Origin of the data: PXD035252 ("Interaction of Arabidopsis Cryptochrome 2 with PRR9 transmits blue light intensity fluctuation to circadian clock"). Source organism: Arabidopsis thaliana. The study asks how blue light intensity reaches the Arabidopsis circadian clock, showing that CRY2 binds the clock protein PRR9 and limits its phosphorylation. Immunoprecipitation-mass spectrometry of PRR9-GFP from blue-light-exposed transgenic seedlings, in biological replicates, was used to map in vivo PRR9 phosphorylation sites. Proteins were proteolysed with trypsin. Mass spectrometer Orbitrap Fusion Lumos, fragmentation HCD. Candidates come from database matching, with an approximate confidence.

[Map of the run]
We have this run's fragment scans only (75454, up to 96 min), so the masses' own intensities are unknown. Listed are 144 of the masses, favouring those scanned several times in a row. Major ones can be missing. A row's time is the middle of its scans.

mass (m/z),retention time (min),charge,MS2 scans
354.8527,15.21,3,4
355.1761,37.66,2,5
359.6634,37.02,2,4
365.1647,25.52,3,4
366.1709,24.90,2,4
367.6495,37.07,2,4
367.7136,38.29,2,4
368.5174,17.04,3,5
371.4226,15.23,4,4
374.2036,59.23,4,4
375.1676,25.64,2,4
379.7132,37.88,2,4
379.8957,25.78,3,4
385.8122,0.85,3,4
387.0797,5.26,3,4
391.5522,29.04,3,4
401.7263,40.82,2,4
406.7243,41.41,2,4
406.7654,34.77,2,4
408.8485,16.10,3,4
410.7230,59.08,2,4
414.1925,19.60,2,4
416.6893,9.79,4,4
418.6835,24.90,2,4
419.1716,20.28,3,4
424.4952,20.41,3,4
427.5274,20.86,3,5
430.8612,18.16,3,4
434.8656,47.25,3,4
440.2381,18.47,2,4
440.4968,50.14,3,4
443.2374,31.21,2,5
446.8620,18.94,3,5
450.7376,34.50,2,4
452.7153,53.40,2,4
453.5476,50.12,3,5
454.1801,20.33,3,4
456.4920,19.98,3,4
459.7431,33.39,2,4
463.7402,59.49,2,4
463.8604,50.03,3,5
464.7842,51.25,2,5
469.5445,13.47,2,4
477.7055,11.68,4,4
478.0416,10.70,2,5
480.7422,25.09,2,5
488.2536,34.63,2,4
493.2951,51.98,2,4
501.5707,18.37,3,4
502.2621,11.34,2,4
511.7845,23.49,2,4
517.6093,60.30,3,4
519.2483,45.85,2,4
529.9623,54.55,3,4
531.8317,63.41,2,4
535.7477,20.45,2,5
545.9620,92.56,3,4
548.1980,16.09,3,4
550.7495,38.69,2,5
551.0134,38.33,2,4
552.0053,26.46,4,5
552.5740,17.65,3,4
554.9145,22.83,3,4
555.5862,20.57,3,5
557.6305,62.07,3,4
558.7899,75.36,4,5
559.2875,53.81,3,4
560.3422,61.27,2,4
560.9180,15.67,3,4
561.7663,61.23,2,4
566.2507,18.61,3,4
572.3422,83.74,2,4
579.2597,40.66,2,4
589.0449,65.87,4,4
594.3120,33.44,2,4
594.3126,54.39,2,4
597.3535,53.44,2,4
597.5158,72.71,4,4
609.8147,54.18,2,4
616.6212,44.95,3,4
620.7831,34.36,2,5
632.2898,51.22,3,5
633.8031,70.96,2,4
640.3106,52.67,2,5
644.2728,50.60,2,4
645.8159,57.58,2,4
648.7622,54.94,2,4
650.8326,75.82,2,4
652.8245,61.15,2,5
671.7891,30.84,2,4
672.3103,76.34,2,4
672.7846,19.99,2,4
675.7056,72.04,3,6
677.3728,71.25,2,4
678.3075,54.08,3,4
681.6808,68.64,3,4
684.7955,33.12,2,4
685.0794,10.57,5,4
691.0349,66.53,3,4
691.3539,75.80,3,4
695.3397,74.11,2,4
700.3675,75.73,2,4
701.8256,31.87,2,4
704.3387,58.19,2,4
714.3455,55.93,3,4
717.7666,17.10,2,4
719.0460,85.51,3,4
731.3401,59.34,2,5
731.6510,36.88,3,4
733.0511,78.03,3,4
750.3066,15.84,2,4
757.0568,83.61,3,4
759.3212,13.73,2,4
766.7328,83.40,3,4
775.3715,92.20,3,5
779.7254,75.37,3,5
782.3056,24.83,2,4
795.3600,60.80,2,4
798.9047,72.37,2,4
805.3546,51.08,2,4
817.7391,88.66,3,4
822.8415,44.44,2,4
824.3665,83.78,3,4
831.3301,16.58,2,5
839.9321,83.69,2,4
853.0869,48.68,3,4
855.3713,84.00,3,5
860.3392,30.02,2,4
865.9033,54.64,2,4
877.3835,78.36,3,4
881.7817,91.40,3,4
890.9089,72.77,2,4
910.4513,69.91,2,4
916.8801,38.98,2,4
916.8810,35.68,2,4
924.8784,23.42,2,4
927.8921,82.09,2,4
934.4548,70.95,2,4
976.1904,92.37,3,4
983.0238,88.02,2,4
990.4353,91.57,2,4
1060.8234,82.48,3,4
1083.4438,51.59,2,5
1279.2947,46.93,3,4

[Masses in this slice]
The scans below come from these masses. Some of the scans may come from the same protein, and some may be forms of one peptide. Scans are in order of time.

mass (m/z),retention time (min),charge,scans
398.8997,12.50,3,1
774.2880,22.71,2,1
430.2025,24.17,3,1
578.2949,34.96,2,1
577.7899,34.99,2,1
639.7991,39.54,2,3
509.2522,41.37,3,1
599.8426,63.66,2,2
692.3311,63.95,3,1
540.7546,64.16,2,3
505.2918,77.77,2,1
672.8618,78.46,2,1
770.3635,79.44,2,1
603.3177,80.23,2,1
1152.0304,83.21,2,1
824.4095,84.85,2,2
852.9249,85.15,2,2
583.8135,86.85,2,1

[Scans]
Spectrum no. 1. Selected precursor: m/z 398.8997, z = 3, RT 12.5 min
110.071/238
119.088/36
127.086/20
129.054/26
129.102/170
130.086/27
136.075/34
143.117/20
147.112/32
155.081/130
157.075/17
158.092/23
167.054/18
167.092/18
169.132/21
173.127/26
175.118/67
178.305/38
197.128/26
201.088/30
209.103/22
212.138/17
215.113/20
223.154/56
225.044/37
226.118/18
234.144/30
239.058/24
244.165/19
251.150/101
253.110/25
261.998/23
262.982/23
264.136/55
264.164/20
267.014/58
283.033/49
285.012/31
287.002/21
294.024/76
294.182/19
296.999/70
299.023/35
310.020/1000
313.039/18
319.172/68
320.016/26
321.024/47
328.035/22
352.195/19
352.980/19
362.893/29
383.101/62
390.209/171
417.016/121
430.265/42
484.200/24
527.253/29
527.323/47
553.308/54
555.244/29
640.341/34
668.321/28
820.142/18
Candidate: HLTSTKPPVSK (95%)
Source protein: Tetratricopeptide repeat (TPR)-like superfamily protein (At5g20190, F4K464)
Fragment matches:
110.071/238 imm(H)
119.088/36 unassigned
127.086/20 unassigned
129.054/26 unassigned
129.102/170 y1-H2O
130.086/27 y1-NH3
136.075/34 unassigned
143.117/20 unassigned
147.112/32 y1
155.081/130 unassigned
157.075/17 unassigned
158.092/23 unassigned
167.054/18 unassigned
167.092/18 unassigned
169.132/21 unassigned
173.127/26 unassigned
175.118/67 unassigned
178.305/38 unassigned
197.128/26 unassigned
201.088/30 unassigned
209.103/22 unassigned
212.138/17 unassigned
215.113/20 unassigned
223.154/56 a2
225.044/37 unassigned
226.118/18 unassigned
234.144/30 y2
239.058/24 unassigned
244.165/19 unassigned
251.150/101 b2
253.110/25 unassigned
261.998/23 unassigned
262.982/23 unassigned
264.136/55 unassigned
264.164/20 y5^2
267.014/58 unassigned
283.033/49 unassigned
285.012/31 unassigned
287.002/21 unassigned
294.024/76 unassigned
294.182/19 unassigned
296.999/70 unassigned
299.023/35 unassigned
310.020/1000 unassigned
313.039/18 unassigned
319.172/68 unassigned
320.016/26 unassigned
321.024/47 unassigned
328.035/22 unassigned
352.195/19 b3
352.980/19 unassigned
362.893/29 unassigned
383.101/62 unassigned
390.209/171 unassigned
417.016/121 unassigned
430.265/42 y4
484.200/24 unassigned
527.253/29 unassigned
527.323/47 y5
553.308/54 unassigned
555.244/29 unassigned
640.341/34 unassigned
668.321/28 unassigned
820.142/18 unassigned

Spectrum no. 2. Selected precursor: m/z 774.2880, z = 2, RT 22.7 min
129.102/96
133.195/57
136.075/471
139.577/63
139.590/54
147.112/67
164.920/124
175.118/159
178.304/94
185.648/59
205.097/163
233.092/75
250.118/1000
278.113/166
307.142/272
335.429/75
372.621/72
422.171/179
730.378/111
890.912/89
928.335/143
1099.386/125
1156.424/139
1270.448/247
Candidate: [Carbamidomethyl]-GYGGGGGGGGC[Carbamidomethyl]TMDC[Carbamidomethyl]K (35%)
Source protein: Glycine-rich protein (C24_LOCUS18769, A0A5S9XUH5), if the peptide is right
Fragment matches:
129.102/96 y1-H2O
133.195/57 unassigned
136.075/471 imm(Y)
139.577/63 unassigned
139.590/54 unassigned
147.112/67 y1
164.920/124 unassigned
175.118/159 unassigned
178.304/94 unassigned
185.648/59 unassigned
205.097/163 unassigned
233.092/75 unassigned
250.118/1000 a2
278.113/166 b2
307.142/272 y2
335.429/75 unassigned
372.621/72 unassigned
422.171/179 y3
730.378/111 unassigned
890.912/89 unassigned
928.335/143 y8
1099.386/125 y11
1156.424/139 y12
1270.448/247 y14

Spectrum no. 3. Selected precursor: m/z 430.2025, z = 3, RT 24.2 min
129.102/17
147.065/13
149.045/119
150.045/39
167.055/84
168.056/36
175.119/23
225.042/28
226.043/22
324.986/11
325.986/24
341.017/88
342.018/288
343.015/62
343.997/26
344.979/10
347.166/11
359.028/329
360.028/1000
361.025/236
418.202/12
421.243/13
Candidate: unidentified

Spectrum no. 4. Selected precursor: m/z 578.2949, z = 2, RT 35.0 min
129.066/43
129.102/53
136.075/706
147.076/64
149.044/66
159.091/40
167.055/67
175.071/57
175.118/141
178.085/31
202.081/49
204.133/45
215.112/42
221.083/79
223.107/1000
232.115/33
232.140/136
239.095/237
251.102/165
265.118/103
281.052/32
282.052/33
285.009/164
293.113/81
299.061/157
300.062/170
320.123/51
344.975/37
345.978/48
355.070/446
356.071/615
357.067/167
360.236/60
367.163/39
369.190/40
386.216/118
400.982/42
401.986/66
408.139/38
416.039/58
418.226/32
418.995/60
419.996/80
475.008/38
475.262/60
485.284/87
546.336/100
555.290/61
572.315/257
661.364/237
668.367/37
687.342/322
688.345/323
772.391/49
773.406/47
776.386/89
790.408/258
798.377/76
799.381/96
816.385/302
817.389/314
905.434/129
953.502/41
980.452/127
Candidate: SNGDIIHVDGK at M+1 (50%)
Source protein: Alpha-aminoadipic semialdehyde synthase (LKR/SDH, Q9SMZ4), if the peptide is right
Fragment matches:
129.066/43 unassigned
129.102/53 y1-H2O
136.075/706 unassigned
147.076/64 unassigned
149.044/66 unassigned
159.091/40 unassigned
167.055/67 unassigned
175.071/57 unassigned
175.118/141 unassigned
178.085/31 unassigned
202.081/49 b2
204.133/45 y2
215.112/42 unassigned
221.083/79 unassigned
223.107/1000 unassigned
232.115/33 unassigned
232.140/136 unassigned
239.095/237 unassigned
251.102/165 unassigned
265.118/103 unassigned
281.052/32 unassigned
282.052/33 unassigned
285.009/164 unassigned
293.113/81 unassigned
299.061/157 unassigned
300.062/170 unassigned
320.123/51 unassigned
344.975/37 unassigned
345.978/48 unassigned
355.070/446 unassigned
356.071/615 unassigned
357.067/167 unassigned
360.236/60 unassigned
367.163/39 unassigned
369.190/40 b7^2
386.216/118 unassigned
400.982/42 unassigned
401.986/66 unassigned
408.139/38 unassigned
416.039/58 unassigned
418.226/32 y4
418.995/60 unassigned
419.996/80 unassigned
475.008/38 unassigned
475.262/60 unassigned
485.284/87 unassigned
546.336/100 unassigned
555.290/61 y5
572.315/257 unassigned
661.364/237 unassigned
668.367/37 y6
687.342/322 unassigned
688.345/323 unassigned
772.391/49 unassigned
773.406/47 unassigned
776.386/89 unassigned
790.408/258 unassigned
798.377/76 unassigned
799.381/96 unassigned
816.385/302 unassigned
817.389/314 unassigned
905.434/129 unassigned
953.502/41 y9
980.452/127 unassigned

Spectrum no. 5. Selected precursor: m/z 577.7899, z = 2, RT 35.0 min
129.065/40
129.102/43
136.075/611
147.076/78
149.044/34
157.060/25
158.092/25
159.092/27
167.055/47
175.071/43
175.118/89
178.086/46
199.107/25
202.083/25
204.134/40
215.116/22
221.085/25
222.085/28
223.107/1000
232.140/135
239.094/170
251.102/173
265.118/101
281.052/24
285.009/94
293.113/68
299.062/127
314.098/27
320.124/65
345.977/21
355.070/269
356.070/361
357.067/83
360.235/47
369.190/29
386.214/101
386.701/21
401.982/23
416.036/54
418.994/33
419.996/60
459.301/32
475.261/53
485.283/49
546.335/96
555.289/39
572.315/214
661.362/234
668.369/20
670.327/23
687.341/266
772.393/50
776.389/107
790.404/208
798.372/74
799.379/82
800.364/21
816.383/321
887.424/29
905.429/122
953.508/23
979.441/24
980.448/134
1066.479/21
Candidate: SNGDIIHVDGK (50%)
Source protein: Alpha-aminoadipic semialdehyde synthase (LKR/SDH, Q9SMZ4), if the peptide is right
Fragment matches:
129.065/40 unassigned
129.102/43 y1-H2O
136.075/611 unassigned
147.076/78 unassigned
149.044/34 unassigned
157.060/25 unassigned
158.092/25 unassigned
159.092/27 unassigned
167.055/47 unassigned
175.071/43 unassigned
175.118/89 unassigned
178.086/46 unassigned
199.107/25 unassigned
202.083/25 b2
204.134/40 y2
215.116/22 unassigned
221.085/25 unassigned
222.085/28 unassigned
223.107/1000 unassigned
232.140/135 unassigned
239.094/170 unassigned
251.102/173 unassigned
265.118/101 unassigned
281.052/24 unassigned
285.009/94 unassigned
293.113/68 unassigned
299.062/127 unassigned
314.098/27 unassigned
320.124/65 unassigned
345.977/21 unassigned
355.070/269 unassigned
356.070/361 unassigned
357.067/83 unassigned
360.235/47 unassigned
369.190/29 b7^2
386.214/101 unassigned
386.701/21 unassigned
401.982/23 unassigned
416.036/54 unassigned
418.994/33 unassigned
419.996/60 unassigned
459.301/32 unassigned
475.261/53 unassigned
485.283/49 unassigned
546.335/96 unassigned
555.289/39 y5
572.315/214 unassigned
661.362/234 unassigned
668.369/20 y6
670.327/23 unassigned
687.341/266 unassigned
772.393/50 unassigned
776.389/107 unassigned
790.404/208 unassigned
798.372/74 unassigned
799.379/82 unassigned
800.364/21 unassigned
816.383/321 unassigned
887.424/29 unassigned
905.429/122 unassigned
953.508/23 y9
979.441/24 unassigned
980.448/134 unassigned
1066.479/21 unassigned

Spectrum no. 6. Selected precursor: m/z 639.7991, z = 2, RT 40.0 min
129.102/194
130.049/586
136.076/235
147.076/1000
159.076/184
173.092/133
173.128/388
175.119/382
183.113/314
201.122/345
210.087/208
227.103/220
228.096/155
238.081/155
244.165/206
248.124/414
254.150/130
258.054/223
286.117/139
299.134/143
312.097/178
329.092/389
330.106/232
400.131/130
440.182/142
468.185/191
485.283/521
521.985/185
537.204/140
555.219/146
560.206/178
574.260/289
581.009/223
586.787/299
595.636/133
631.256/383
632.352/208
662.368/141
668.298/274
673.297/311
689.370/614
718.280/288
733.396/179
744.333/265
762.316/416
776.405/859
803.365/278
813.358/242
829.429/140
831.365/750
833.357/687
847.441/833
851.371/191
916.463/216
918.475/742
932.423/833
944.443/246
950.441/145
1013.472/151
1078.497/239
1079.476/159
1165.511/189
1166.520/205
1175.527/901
Candidate: LSASDGHYISTQ (99%)
Source protein: Transducin/WD40 repeat-like superfamily protein (TWD40-1, F4J0P2)
Fragment matches:
129.102/194 unassigned
130.049/586 y1-NH3
136.076/235 imm(Y)
147.076/1000 y1
159.076/184 unassigned
173.092/133 unassigned
173.128/388 a2
175.119/382 unassigned
183.113/314 b2-H2O
201.122/345 b2
210.087/208 unassigned
227.103/220 unassigned
228.096/155 unassigned
238.081/155 unassigned
244.165/206 a3
248.124/414 y2
254.150/130 b3-H2O
258.054/223 unassigned
286.117/139 unassigned
299.134/143 unassigned
312.097/178 unassigned
329.092/389 unassigned
330.106/232 unassigned
400.131/130 unassigned
440.182/142 unassigned
468.185/191 unassigned
485.283/521 unassigned
521.985/185 unassigned
537.204/140 unassigned
555.219/146 unassigned
560.206/178 unassigned
574.260/289 y11-H2O^2
581.009/223 unassigned
586.787/299 unassigned
595.636/133 unassigned
631.256/383 unassigned
632.352/208 unassigned
662.368/141 unassigned
668.298/274 b7
673.297/311 unassigned
689.370/614 unassigned
718.280/288 unassigned
733.396/179 unassigned
744.333/265 unassigned
762.316/416 unassigned
776.405/859 unassigned
803.365/278 a8
813.358/242 b8-H2O
829.429/140 unassigned
831.365/750 b8
833.357/687 unassigned
847.441/833 unassigned
851.371/191 unassigned
916.463/216 unassigned
918.475/742 unassigned
932.423/833 unassigned
944.443/246 b9
950.441/145 unassigned
1013.472/151 b10-H2O
1078.497/239 unassigned
1079.476/159 unassigned
1165.511/189 y11
1166.520/205 y11 iso1
1175.527/901 unassigned

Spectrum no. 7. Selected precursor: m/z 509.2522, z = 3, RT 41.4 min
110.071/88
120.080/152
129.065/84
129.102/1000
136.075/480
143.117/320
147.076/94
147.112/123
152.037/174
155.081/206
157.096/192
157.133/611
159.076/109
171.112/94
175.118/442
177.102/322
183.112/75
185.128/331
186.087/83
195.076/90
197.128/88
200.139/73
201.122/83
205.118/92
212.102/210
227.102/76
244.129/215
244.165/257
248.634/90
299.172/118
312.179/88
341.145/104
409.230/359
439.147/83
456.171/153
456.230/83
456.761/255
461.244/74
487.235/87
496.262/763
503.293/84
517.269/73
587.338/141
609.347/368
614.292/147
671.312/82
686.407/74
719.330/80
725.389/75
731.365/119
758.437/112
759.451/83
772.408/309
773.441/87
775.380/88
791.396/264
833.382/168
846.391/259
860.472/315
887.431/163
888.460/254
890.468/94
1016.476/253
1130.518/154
Candidate: LANPNEDYISPHR (99%)
Source protein: Alpha-aminoadipic semialdehyde synthase (LKR/SDH, Q9SMZ4)
Fragment matches:
110.071/88 imm(H)
120.080/152 unassigned
129.065/84 unassigned
129.102/1000 unassigned
136.075/480 imm(Y)
143.117/320 unassigned
147.076/94 unassigned
147.112/123 unassigned
152.037/174 unassigned
155.081/206 unassigned
157.096/192 unassigned
157.133/611 a2
159.076/109 unassigned
171.112/94 unassigned
175.118/442 y1
177.102/322 unassigned
183.112/75 IS-H2O internal
185.128/331 b2
186.087/83 AN internal
195.076/90 unassigned
197.128/88 unassigned
200.139/73 unassigned
201.122/83 IS internal
205.118/92 y3^2
212.102/210 NP internal
227.102/76 unassigned
244.129/215 unassigned
244.165/257 unassigned
248.634/90 y4^2
299.172/118 b3
312.179/88 y2
341.145/104 PNE internal
409.230/359 y3
439.147/83 unassigned
456.171/153 PNED internal
456.230/83 unassigned
456.761/255 unassigned
461.244/74 unassigned
487.235/87 unassigned
496.262/763 y4
503.293/84 unassigned
517.269/73 unassigned
587.338/141 unassigned
609.347/368 y5
614.292/147 y10^2
671.312/82 y11^2
686.407/74 unassigned
719.330/80 unassigned
725.389/75 unassigned
731.365/119 unassigned
758.437/112 unassigned
759.451/83 unassigned
772.408/309 y6
773.441/87 unassigned
775.380/88 unassigned
791.396/264 unassigned
833.382/168 unassigned
846.391/259 unassigned
860.472/315 unassigned
887.431/163 y7
888.460/254 unassigned
890.468/94 unassigned
1016.476/253 y8
1130.518/154 y9

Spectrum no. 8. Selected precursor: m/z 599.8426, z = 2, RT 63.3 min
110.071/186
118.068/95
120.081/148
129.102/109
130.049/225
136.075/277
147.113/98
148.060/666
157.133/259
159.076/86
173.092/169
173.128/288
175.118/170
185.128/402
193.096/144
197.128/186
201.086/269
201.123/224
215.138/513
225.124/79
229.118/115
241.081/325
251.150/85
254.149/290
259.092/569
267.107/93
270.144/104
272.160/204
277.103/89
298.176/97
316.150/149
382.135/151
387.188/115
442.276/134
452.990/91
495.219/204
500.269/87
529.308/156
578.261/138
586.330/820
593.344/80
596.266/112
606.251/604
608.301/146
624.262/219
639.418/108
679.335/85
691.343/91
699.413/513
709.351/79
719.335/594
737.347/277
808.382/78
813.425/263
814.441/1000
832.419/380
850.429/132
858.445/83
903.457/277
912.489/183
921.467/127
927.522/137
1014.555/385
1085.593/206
Candidate: IASIDIGSPAVR (99%)
Source protein: Transducin/WD40 repeat-like superfamily protein (TWD40-1, F4J0P2)
Fragment matches:
110.071/186 unassigned
118.068/95 unassigned
120.081/148 unassigned
129.102/109 unassigned
130.049/225 unassigned
136.075/277 unassigned
147.113/98 unassigned
148.060/666 unassigned
157.133/259 a2
159.076/86 unassigned
173.092/169 unassigned
173.128/288 unassigned
175.118/170 y1
185.128/402 b2
193.096/144 unassigned
197.128/186 unassigned
201.086/269 unassigned
201.123/224 unassigned
215.138/513 unassigned
225.124/79 unassigned
229.118/115 unassigned
241.081/325 unassigned
251.150/85 unassigned
254.149/290 b3-H2O
259.092/569 unassigned
267.107/93 unassigned
270.144/104 unassigned
272.160/204 b3
277.103/89 unassigned
298.176/97 unassigned
316.150/149 SID internal
382.135/151 unassigned
387.188/115 ASID internal
442.276/134 y4
452.990/91 unassigned
495.219/204 unassigned
500.269/87 b5
529.308/156 y5
578.261/138 unassigned
586.330/820 y6
593.344/80 unassigned
596.266/112 unassigned
606.251/604 unassigned
608.301/146 unassigned
624.262/219 unassigned
639.418/108 unassigned
679.335/85 unassigned
691.343/91 unassigned
699.413/513 y7
709.351/79 unassigned
719.335/594 unassigned
737.347/277 unassigned
808.382/78 unassigned
813.425/263 unassigned
814.441/1000 y8
832.419/380 unassigned
850.429/132 unassigned
858.445/83 unassigned
903.457/277 unassigned
912.489/183 unassigned
921.467/127 unassigned
927.522/137 y9
1014.555/385 y10
1085.593/206 y11

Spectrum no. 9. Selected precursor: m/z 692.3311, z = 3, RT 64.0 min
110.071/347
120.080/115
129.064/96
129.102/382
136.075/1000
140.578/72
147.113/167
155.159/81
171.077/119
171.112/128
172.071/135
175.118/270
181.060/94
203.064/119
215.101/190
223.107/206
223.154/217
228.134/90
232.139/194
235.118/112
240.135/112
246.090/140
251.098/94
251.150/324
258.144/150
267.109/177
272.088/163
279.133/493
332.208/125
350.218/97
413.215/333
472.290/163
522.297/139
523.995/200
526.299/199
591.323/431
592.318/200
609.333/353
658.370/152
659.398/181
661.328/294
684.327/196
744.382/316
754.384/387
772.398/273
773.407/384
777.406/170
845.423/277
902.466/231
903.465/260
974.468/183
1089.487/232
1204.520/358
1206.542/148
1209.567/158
Candidate: HLVTASYVDDETSMLHEK (99%)
Source protein: Alpha-aminoadipic semialdehyde synthase (LKR/SDH, Q9SMZ4)
Fragment matches:
110.071/347 imm(H)
120.080/115 unassigned
129.064/96 unassigned
129.102/382 y1-H2O
136.075/1000 imm(Y)
140.578/72 unassigned
147.113/167 y1
155.159/81 unassigned
171.077/119 unassigned
171.112/128 unassigned
172.071/135 unassigned
175.118/270 unassigned
181.060/94 unassigned
203.064/119 unassigned
215.101/190 VD internal
223.107/206 unassigned
223.154/217 a2
228.134/90 unassigned
232.139/194 unassigned
235.118/112 unassigned
240.135/112 unassigned
246.090/140 unassigned
251.098/94 unassigned
251.150/324 b2
258.144/150 y2-H2O
267.109/177 HE internal
272.088/163 unassigned
279.133/493 unassigned
332.208/125 b3-H2O
350.218/97 b3
413.215/333 y3
472.290/163 unassigned
522.297/139 b5
523.995/200 unassigned
526.299/199 y4
591.323/431 b6-H2O
592.318/200 unassigned
609.333/353 b6
658.370/152 unassigned
659.398/181 unassigned
661.328/294 unassigned
684.327/196 unassigned
744.382/316 y6
754.384/387 b7-H2O
772.398/273 b7
773.407/384 unassigned
777.406/170 unassigned
845.423/277 y7
902.466/231 unassigned
903.465/260 unassigned
974.468/183 y8
1089.487/232 y9
1204.520/358 y10
1206.542/148 unassigned
1209.567/158 unassigned

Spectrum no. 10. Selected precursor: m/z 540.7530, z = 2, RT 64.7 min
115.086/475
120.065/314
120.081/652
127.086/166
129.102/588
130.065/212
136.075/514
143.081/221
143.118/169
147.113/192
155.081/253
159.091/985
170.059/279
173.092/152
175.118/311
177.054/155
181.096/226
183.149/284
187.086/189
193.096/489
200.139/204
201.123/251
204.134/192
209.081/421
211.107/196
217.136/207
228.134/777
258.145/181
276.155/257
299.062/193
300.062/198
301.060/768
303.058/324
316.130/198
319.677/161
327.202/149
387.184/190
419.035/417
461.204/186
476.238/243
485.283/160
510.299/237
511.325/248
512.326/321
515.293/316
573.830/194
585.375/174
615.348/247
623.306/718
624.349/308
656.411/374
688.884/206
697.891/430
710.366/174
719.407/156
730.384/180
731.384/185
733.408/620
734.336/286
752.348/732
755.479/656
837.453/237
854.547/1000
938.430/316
Candidate: AAWEFAEEK (99%)
Source protein: NAD-dependent epimerase/dehydratase domain-containing protein (At5g58490, A0A178UP34)
Fragment matches:
115.086/475 a2
120.065/314 unassigned
120.081/652 imm(F)
127.086/166 unassigned
129.102/588 y1-H2O
130.065/212 unassigned
136.075/514 unassigned
143.081/221 b2
143.118/169 unassigned
147.113/192 y1
155.081/253 unassigned
159.091/985 imm(W)
170.059/279 unassigned
173.092/152 unassigned
175.118/311 unassigned
177.054/155 unassigned
181.096/226 unassigned
183.149/284 unassigned
187.086/189 unassigned
193.096/489 unassigned
200.139/204 unassigned
201.123/251 unassigned
204.134/192 unassigned
209.081/421 unassigned
211.107/196 unassigned
217.136/207 unassigned
228.134/777 unassigned
258.145/181 y2-H2O
276.155/257 y2
299.062/193 unassigned
300.062/198 unassigned
301.060/768 unassigned
303.058/324 unassigned
316.130/198 unassigned
319.677/161 unassigned
327.202/149 unassigned
387.184/190 y3-H2O
419.035/417 unassigned
461.204/186 y7-NH3^2
476.238/243 y4
485.283/160 unassigned
510.299/237 unassigned
511.325/248 unassigned
512.326/321 unassigned
515.293/316 unassigned
573.830/194 unassigned
585.375/174 unassigned
615.348/247 unassigned
623.306/718 y5
624.349/308 unassigned
656.411/374 unassigned
688.884/206 unassigned
697.891/430 unassigned
710.366/174 unassigned
719.407/156 unassigned
730.384/180 unassigned
731.384/185 unassigned
733.408/620 unassigned
734.336/286 y6-H2O
752.348/732 y6
755.479/656 unassigned
837.453/237 unassigned
854.547/1000 unassigned
938.430/316 y7

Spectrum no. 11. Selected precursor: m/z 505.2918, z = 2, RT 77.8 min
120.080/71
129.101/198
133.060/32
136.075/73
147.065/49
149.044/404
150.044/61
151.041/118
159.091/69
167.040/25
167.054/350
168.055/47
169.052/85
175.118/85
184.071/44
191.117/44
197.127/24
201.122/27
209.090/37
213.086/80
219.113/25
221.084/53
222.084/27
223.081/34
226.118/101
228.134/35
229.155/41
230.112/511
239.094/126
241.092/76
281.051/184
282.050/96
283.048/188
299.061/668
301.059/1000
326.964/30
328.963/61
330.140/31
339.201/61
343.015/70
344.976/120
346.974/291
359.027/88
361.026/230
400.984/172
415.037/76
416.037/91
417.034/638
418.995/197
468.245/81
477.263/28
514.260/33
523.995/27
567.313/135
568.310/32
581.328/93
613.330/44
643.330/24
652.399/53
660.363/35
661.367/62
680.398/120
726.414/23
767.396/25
Candidate: not identified

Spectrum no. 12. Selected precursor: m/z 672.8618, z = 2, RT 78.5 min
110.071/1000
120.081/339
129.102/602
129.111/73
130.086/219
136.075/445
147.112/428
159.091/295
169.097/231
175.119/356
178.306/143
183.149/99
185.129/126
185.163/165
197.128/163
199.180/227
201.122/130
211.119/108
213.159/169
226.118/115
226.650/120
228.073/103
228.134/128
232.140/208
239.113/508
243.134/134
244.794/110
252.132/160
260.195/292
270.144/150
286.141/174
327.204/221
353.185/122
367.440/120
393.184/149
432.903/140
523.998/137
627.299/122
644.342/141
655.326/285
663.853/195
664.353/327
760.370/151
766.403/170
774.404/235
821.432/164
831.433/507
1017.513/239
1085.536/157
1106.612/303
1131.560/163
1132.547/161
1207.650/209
Candidate: HTATLLEFGDIK (99%)
Source protein: Alpha-aminoadipic semialdehyde synthase (LKR/SDH, Q9SMZ4)
Fragment matches:
110.071/1000 imm(H)
120.081/339 imm(F)
129.102/602 y1-H2O
129.111/73 unassigned
130.086/219 y1-NH3
136.075/445 unassigned
147.112/428 y1
159.091/295 unassigned
169.097/231 unassigned
175.119/356 unassigned
178.306/143 unassigned
183.149/99 unassigned
185.129/126 unassigned
185.163/165 unassigned
197.128/163 unassigned
199.180/227 unassigned
201.122/130 unassigned
211.119/108 a2
213.159/169 unassigned
226.118/115 unassigned
226.650/120 unassigned
228.073/103 unassigned
228.134/128 unassigned
232.140/208 unassigned
239.113/508 b2
243.134/134 unassigned
244.794/110 unassigned
252.132/160 unassigned
260.195/292 y2
270.144/150 unassigned
286.141/174 GDI internal
327.204/221 unassigned
353.185/122 unassigned
367.440/120 unassigned
393.184/149 b4-H2O
432.903/140 unassigned
523.998/137 unassigned
627.299/122 unassigned
644.342/141 unassigned
655.326/285 unassigned
663.853/195 precursor-H2O^2
664.353/327 precursor-NH3^2
760.370/151 unassigned
766.403/170 b7
774.404/235 unassigned
821.432/164 y7
831.433/507 unassigned
1017.513/239 unassigned
1085.536/157 b10
1106.612/303 y10
1131.560/163 unassigned
1132.547/161 unassigned
1207.650/209 y11

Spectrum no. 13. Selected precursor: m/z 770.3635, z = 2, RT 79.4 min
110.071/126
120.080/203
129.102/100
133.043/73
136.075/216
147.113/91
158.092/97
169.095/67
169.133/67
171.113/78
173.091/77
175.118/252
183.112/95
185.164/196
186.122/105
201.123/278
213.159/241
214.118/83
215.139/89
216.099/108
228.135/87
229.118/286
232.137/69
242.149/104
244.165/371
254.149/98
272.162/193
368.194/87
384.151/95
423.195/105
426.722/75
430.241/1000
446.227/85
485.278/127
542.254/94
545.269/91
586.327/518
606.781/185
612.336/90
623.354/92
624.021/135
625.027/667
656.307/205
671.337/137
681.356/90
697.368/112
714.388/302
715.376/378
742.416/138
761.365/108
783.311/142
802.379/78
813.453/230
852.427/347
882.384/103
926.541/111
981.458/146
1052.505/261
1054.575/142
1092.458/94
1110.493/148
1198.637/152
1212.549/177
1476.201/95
Candidate: EVVC[Carbamidomethyl]AEHGIDPTGR (99%)
Source protein: Tubulin beta-3 chain (TUBB3, Q9ASR0)
Fragment matches:
110.071/126 imm(H)
120.080/203 unassigned
129.102/100 unassigned
133.043/73 imm(C(cam))
136.075/216 unassigned
147.113/91 unassigned
158.092/97 y1-NH3
169.095/67 unassigned
169.133/67 unassigned
171.113/78 GI internal
173.091/77 unassigned
175.118/252 y1
183.112/95 unassigned
185.164/196 unassigned
186.122/105 unassigned
201.123/278 a2
213.159/241 unassigned
214.118/83 unassigned
215.139/89 unassigned
216.099/108 unassigned
228.135/87 unassigned
229.118/286 b2
232.137/69 y2
242.149/104 unassigned
244.165/371 unassigned
254.149/98 unassigned
272.162/193 unassigned
368.194/87 unassigned
384.151/95 unassigned
423.195/105 unassigned
426.722/75 y8^2
430.241/1000 y4
446.227/85 unassigned
485.278/127 unassigned
542.254/94 unassigned
545.269/91 y5
586.327/518 unassigned
606.781/185 y11^2
612.336/90 unassigned
623.354/92 unassigned
624.021/135 unassigned
625.027/667 unassigned
656.307/205 y12^2
671.337/137 unassigned
681.356/90 unassigned
697.368/112 y7-H2O
714.388/302 unassigned
715.376/378 y7
742.416/138 unassigned
761.365/108 precursor-H2O^2
783.311/142 unassigned
802.379/78 unassigned
813.453/230 unassigned
852.427/347 y8
882.384/103 b8
926.541/111 unassigned
981.458/146 y9
1052.505/261 y10
1054.575/142 unassigned
1092.458/94 b10-H2O
1110.493/148 b10
1198.637/152 unassigned
1212.549/177 y11
1476.201/95 unassigned

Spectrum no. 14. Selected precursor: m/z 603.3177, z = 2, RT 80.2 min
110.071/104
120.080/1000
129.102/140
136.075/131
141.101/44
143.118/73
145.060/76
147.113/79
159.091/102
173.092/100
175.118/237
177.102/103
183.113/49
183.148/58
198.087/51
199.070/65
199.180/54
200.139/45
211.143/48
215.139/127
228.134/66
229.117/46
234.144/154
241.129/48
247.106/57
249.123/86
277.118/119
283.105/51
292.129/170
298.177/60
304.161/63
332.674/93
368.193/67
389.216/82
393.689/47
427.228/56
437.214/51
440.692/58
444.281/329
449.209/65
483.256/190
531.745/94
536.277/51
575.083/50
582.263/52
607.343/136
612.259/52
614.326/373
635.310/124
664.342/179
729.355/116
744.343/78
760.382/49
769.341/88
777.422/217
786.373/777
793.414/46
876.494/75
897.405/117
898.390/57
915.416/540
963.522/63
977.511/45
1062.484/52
Candidate: QNGLWYPLSK (99%)
Source protein: NAD-dependent epimerase/dehydratase domain-containing protein (At5g58490, A0A178UP34)
Fragment matches:
110.071/104 unassigned
120.080/1000 unassigned
129.102/140 y1-H2O
136.075/131 imm(Y)
141.101/44 unassigned
143.118/73 unassigned
145.060/76 unassigned
147.113/79 y1
159.091/102 imm(W)
173.092/100 unassigned
175.118/237 unassigned
177.102/103 unassigned
183.113/49 unassigned
183.148/58 unassigned
198.087/51 unassigned
199.070/65 unassigned
199.180/54 unassigned
200.139/45 unassigned
211.143/48 unassigned
215.139/127 unassigned
228.134/66 unassigned
229.117/46 unassigned
234.144/154 y2
241.129/48 unassigned
247.106/57 unassigned
249.123/86 unassigned
277.118/119 unassigned
283.105/51 b3-NH3
292.129/170 unassigned
298.177/60 unassigned
304.161/63 unassigned
332.674/93 unassigned
368.193/67 unassigned
389.216/82 unassigned
393.689/47 unassigned
427.228/56 unassigned
437.214/51 unassigned
440.692/58 unassigned
444.281/329 y4
449.209/65 unassigned
483.256/190 unassigned
531.745/94 unassigned
536.277/51 unassigned
575.083/50 unassigned
582.263/52 b5-NH3
607.343/136 y5
612.259/52 unassigned
614.326/373 unassigned
635.310/124 unassigned
664.342/179 unassigned
729.355/116 unassigned
744.343/78 b6-H2O
760.382/49 unassigned
769.341/88 unassigned
777.422/217 unassigned
786.373/777 unassigned
793.414/46 unassigned
876.494/75 unassigned
897.405/117 unassigned
898.390/57 unassigned
915.416/540 unassigned
963.522/63 y8
977.511/45 unassigned
1062.484/52 unassigned

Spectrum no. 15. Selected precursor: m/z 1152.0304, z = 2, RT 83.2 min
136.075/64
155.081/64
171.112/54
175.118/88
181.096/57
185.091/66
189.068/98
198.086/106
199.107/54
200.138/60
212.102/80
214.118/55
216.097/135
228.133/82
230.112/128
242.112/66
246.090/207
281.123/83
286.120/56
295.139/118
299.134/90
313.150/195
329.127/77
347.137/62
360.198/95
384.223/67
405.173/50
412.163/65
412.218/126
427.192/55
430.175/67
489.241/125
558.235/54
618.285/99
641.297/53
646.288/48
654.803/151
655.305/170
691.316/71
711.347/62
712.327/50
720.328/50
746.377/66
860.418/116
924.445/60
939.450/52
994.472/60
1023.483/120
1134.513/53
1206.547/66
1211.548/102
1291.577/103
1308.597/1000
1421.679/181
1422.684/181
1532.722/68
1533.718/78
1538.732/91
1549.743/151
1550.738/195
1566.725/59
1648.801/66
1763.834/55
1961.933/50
Candidate: SGPYGQTFRPDNFVFGQSGAGN (80%)
Source protein: Tubulin beta-3 chain (TUBB3, Q9ASR0), if the peptide is right
Fragment matches:
136.075/64 imm(Y)
155.081/64 unassigned
171.112/54 unassigned
175.118/88 unassigned
181.096/57 unassigned
185.091/66 unassigned
189.068/98 unassigned
198.086/106 unassigned
199.107/54 unassigned
200.138/60 unassigned
212.102/80 unassigned
214.118/55 a3
216.097/135 unassigned
228.133/82 unassigned
230.112/128 unassigned
242.112/66 b3
246.090/207 unassigned
281.123/83 unassigned
286.120/56 unassigned
295.139/118 unassigned
299.134/90 unassigned
313.150/195 unassigned
329.127/77 unassigned
347.137/62 unassigned
360.198/95 unassigned
384.223/67 unassigned
405.173/50 b4
412.163/65 unassigned
412.218/126 unassigned
427.192/55 unassigned
430.175/67 unassigned
489.241/125 unassigned
558.235/54 unassigned
618.285/99 unassigned
641.297/53 unassigned
646.288/48 unassigned
654.803/151 unassigned
655.305/170 unassigned
691.316/71 unassigned
711.347/62 unassigned
712.327/50 unassigned
720.328/50 unassigned
746.377/66 unassigned
860.418/116 unassigned
924.445/60 unassigned
939.450/52 unassigned
994.472/60 b9
1023.483/120 unassigned
1134.513/53 unassigned
1206.547/66 b11
1211.548/102 unassigned
1291.577/103 y13-H2O
1308.597/1000 unassigned
1421.679/181 unassigned
1422.684/181 unassigned
1532.722/68 unassigned
1533.718/78 unassigned
1538.732/91 a14
1549.743/151 unassigned
1550.738/195 unassigned
1566.725/59 b14
1648.801/66 unassigned
1763.834/55 unassigned
1961.933/50 unassigned

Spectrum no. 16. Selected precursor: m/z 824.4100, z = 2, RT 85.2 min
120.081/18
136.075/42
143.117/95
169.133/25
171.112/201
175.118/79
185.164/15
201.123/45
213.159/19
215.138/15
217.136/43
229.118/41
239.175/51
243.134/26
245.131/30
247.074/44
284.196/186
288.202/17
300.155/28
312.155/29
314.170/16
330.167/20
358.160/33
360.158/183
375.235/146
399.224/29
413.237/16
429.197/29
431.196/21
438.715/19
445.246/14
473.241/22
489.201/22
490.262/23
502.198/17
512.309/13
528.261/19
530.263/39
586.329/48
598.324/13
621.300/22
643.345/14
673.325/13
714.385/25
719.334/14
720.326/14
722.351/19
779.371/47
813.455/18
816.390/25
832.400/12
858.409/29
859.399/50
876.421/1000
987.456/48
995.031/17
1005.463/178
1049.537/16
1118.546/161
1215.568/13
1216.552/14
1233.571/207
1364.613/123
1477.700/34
Candidate: AVLMDLEPGTMDSLR (50%) or AVLMDLEPGTMDSIR (50%)
The I/L forms fit the peaks equally well.
Source protein: Tubulin beta-3 chain (TUBB3, Q9ASR0) (or a close relative)
Fragment matches, assuming the first:
120.081/18 unassigned
136.075/42 unassigned
143.117/95 a2
169.133/25 unassigned
171.112/201 b2
175.118/79 y1
185.164/15 VL-CO internal
201.123/45 SL internal
213.159/19 VL internal
215.138/15 LE-CO internal
217.136/43 LM-CO internal
229.118/41 DL internal
239.175/51 unassigned
243.134/26 LE internal
245.131/30 LM internal
247.074/44 MD internal
284.196/186 b3
288.202/17 y2
300.155/28 unassigned
312.155/29 unassigned
314.170/16 unassigned
330.167/20 unassigned
358.160/33 DLE internal
360.158/183 LMD internal
375.235/146 y3
399.224/29 unassigned
413.237/16 unassigned
429.197/29 unassigned
431.196/21 unassigned
438.715/19 y8^2
445.246/14 unassigned
473.241/22 LMDL internal
489.201/22 MDLE internal
490.262/23 y4
502.198/17 PGTMD internal
512.309/13 unassigned
528.261/19 unassigned
530.263/39 b5
586.329/48 unassigned
598.324/13 unassigned
621.300/22 y5
643.345/14 b6
673.325/13 unassigned
714.385/25 unassigned
719.334/14 unassigned
720.326/14 unassigned
722.351/19 y6
779.371/47 y7
813.455/18 unassigned
816.390/25 unassigned
832.400/12 unassigned
858.409/29 y8-H2O
859.399/50 y8-NH3
876.421/1000 y8
987.456/48 y9-H2O
995.031/17 unassigned
1005.463/178 y9
1049.537/16 unassigned
1118.546/161 y10
1215.568/13 y11-H2O
1216.552/14 y11-NH3
1233.571/207 y11
1364.613/123 y12
1477.700/34 y13

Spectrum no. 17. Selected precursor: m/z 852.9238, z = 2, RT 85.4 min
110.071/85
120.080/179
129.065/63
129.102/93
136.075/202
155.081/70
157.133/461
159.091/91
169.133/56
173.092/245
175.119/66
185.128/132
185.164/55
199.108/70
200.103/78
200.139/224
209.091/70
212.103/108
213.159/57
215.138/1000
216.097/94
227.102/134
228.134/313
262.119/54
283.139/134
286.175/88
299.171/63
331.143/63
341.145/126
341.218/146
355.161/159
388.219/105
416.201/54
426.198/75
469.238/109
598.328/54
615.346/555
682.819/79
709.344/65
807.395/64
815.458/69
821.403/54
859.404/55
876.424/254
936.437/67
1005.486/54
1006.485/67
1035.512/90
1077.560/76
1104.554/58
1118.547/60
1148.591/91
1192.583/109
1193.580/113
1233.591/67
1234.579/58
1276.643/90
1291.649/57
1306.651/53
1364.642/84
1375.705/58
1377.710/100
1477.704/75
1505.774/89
Candidate: [Carbamidomethyl]-AVLMDLEPGTMDSLR (45%) or [Carbamidomethyl]-AVLMDLEPGTMDSIR (45%)
The I/L forms fit the peaks equally well.
Source protein: Tubulin beta-3 chain (TUBB3, Q9ASR0) (or a close relative)
Fragment matches, assuming the first:
110.071/85 unassigned
120.080/179 unassigned
129.065/63 b1
129.102/93 unassigned
136.075/202 unassigned
155.081/70 unassigned
157.133/461 unassigned
159.091/91 unassigned
169.133/56 unassigned
173.092/245 unassigned
175.119/66 y1
185.128/132 unassigned
185.164/55 unassigned
199.108/70 unassigned
200.103/78 unassigned
200.139/224 a2
209.091/70 unassigned
212.103/108 unassigned
213.159/57 unassigned
215.138/1000 unassigned
216.097/94 unassigned
227.102/134 unassigned
228.134/313 b2
262.119/54 unassigned
283.139/134 unassigned
286.175/88 unassigned
299.171/63 unassigned
331.143/63 unassigned
341.145/126 unassigned
341.218/146 b3
355.161/159 unassigned
388.219/105 unassigned
416.201/54 unassigned
426.198/75 unassigned
469.238/109 unassigned
598.328/54 unassigned
615.346/555 unassigned
682.819/79 y12^2
709.344/65 unassigned
807.395/64 unassigned
815.458/69 unassigned
821.403/54 unassigned
859.404/55 y8-NH3
876.424/254 y8
936.437/67 unassigned
1005.486/54 y9
1006.485/67 y9 iso1
1035.512/90 unassigned
1077.560/76 unassigned
1104.554/58 unassigned
1118.547/60 y10
1148.591/91 unassigned
1192.583/109 unassigned
1193.580/113 unassigned
1233.591/67 y11
1234.579/58 unassigned
1276.643/90 unassigned
1291.649/57 unassigned
1306.651/53 unassigned
1364.642/84 y12
1375.705/58 unassigned
1377.710/100 unassigned
1477.704/75 y13
1505.774/89 unassigned

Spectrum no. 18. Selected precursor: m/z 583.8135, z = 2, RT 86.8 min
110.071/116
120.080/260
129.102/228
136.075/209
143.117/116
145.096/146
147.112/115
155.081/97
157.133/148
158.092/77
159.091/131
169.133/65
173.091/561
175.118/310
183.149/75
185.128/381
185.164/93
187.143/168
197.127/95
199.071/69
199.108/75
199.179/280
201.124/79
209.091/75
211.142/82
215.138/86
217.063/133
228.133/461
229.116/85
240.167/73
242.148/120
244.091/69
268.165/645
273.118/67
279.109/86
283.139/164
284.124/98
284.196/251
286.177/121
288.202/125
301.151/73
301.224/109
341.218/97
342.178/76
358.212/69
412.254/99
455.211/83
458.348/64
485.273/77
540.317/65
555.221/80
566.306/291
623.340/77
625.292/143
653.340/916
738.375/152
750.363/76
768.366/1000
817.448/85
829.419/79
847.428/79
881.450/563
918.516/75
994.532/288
Candidate: ATLIDSPFFR (99%)
Source protein: Alpha-aminoadipic semialdehyde synthase (LKR/SDH, Q9SMZ4)
Fragment matches:
110.071/116 unassigned
120.080/260 imm(F)
129.102/228 unassigned
136.075/209 unassigned
143.117/116 unassigned
145.096/146 a2
147.112/115 unassigned
155.081/97 b2-H2O
157.133/148 unassigned
158.092/77 y1-NH3
159.091/131 unassigned
169.133/65 unassigned
173.091/561 b2
175.118/310 y1
183.149/75 unassigned
185.128/381 unassigned
185.164/93 unassigned
187.143/168 TL-CO internal
197.127/95 TL-H2O internal
199.071/69 unassigned
199.108/75 unassigned
199.179/280 unassigned
201.124/79 ID-CO internal
209.091/75 unassigned
211.142/82 unassigned
215.138/86 TL internal
217.063/133 unassigned
228.133/461 unassigned
229.116/85 ID internal
240.167/73 unassigned
242.148/120 unassigned
244.091/69 unassigned
268.165/645 b3-H2O
273.118/67 unassigned
279.109/86 unassigned
283.139/164 unassigned
284.124/98 unassigned
284.196/251 unassigned
286.177/121 b3
288.202/125 unassigned
301.151/73 unassigned
301.224/109 unassigned
341.218/97 unassigned
342.178/76 unassigned
358.212/69 unassigned
412.254/99 unassigned
455.211/83 unassigned
458.348/64 unassigned
485.273/77 unassigned
540.317/65 unassigned
555.221/80 unassigned
566.306/291 y4
623.340/77 unassigned
625.292/143 unassigned
653.340/916 y5
738.375/152 unassigned
750.363/76 y6-H2O
768.366/1000 y6
817.448/85 unassigned
829.419/79 unassigned
847.428/79 unassigned
881.450/563 y7
918.516/75 unassigned
994.532/288 y8

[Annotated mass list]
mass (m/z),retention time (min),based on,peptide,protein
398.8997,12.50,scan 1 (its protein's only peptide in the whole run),HLTSTKPPVSK,Tetratricopeptide repeat (TPR)-like superfamily protein (F4K464) (rests on one peptide)
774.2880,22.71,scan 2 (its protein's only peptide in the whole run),[Carbamidomethyl]-GYGGGGGGGGC[Carbamidomethyl]TMDC[Carbamidomethyl]K (only a guess),"Glycine-rich protein (A0A5S9XUH5), if the peptide is right (rests on one peptide)"
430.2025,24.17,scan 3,no label,-
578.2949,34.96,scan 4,SNGDIIHVDGK at M+1 (only a guess),"LKR/SDH, if the peptide is right"
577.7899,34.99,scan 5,SNGDIIHVDGK (uncertain),"LKR/SDH, if the peptide is right"
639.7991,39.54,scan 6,LSASDGHYISTQ,TWD40-1
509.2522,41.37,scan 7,LANPNEDYISPHR,LKR/SDH
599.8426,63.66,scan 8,IASIDIGSPAVR,TWD40-1
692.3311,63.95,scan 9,HLVTASYVDDETSMLHEK,LKR/SDH
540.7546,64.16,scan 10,AAWEFAEEK,NAD-dependent epimerase/dehydratase domain-containing protein (A0A178UP34)
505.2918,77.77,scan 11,no label,-
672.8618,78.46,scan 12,HTATLLEFGDIK,LKR/SDH
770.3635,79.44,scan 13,EVVC[Carbamidomethyl]AEHGIDPTGR,TUBB3
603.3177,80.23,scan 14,QNGLWYPLSK,NAD-dependent epimerase/dehydratase domain-containing protein (A0A178UP34)
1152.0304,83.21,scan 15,SGPYGQTFRPDNFVFGQSGAGN (uncertain),"TUBB3, if the peptide is right"
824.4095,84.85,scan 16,AVLMDLEPGTMDSLR (I or L uncertain),TUBB3 (or a close relative)
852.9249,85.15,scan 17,[Carbamidomethyl]-AVLMDLEPGTMDSLR (I or L uncertain),TUBB3 (or a close relative)
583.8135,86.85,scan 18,ATLIDSPFFR,LKR/SDH

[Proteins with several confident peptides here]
- Scans 6 and 8: 2 peptides of Transducin/WD40 repeat-like superfamily protein (TWD40-1, F4J0P2). These scans cover residues 55-66 and 655-666 of its 1614 residues.
- Scans 7, 9, 12 and 18: 4 peptides of Alpha-aminoadipic semialdehyde synthase (LKR/SDH, Q9SMZ4). These scans cover residues 364-373, 547-559, 698-715 and 992-1003 of its 1064 residues. Scans 4 and 5 may belong here too.
- Scans 10 and 14: 2 peptides of NAD-dependent epimerase/dehydratase domain-containing protein (At5g58490, A0A178UP34). These scans cover residues 158-167 and 173-181 of its 324 residues.
- Scans 13, 16 and 17: 2 peptides of Tubulin beta-3 chain (TUBB3, Q9ASR0). These scans cover residues 22-35 and 63-77 of its 450 residues. 1 of the peptides could also come from a close relative. Scan 15 may belong here too.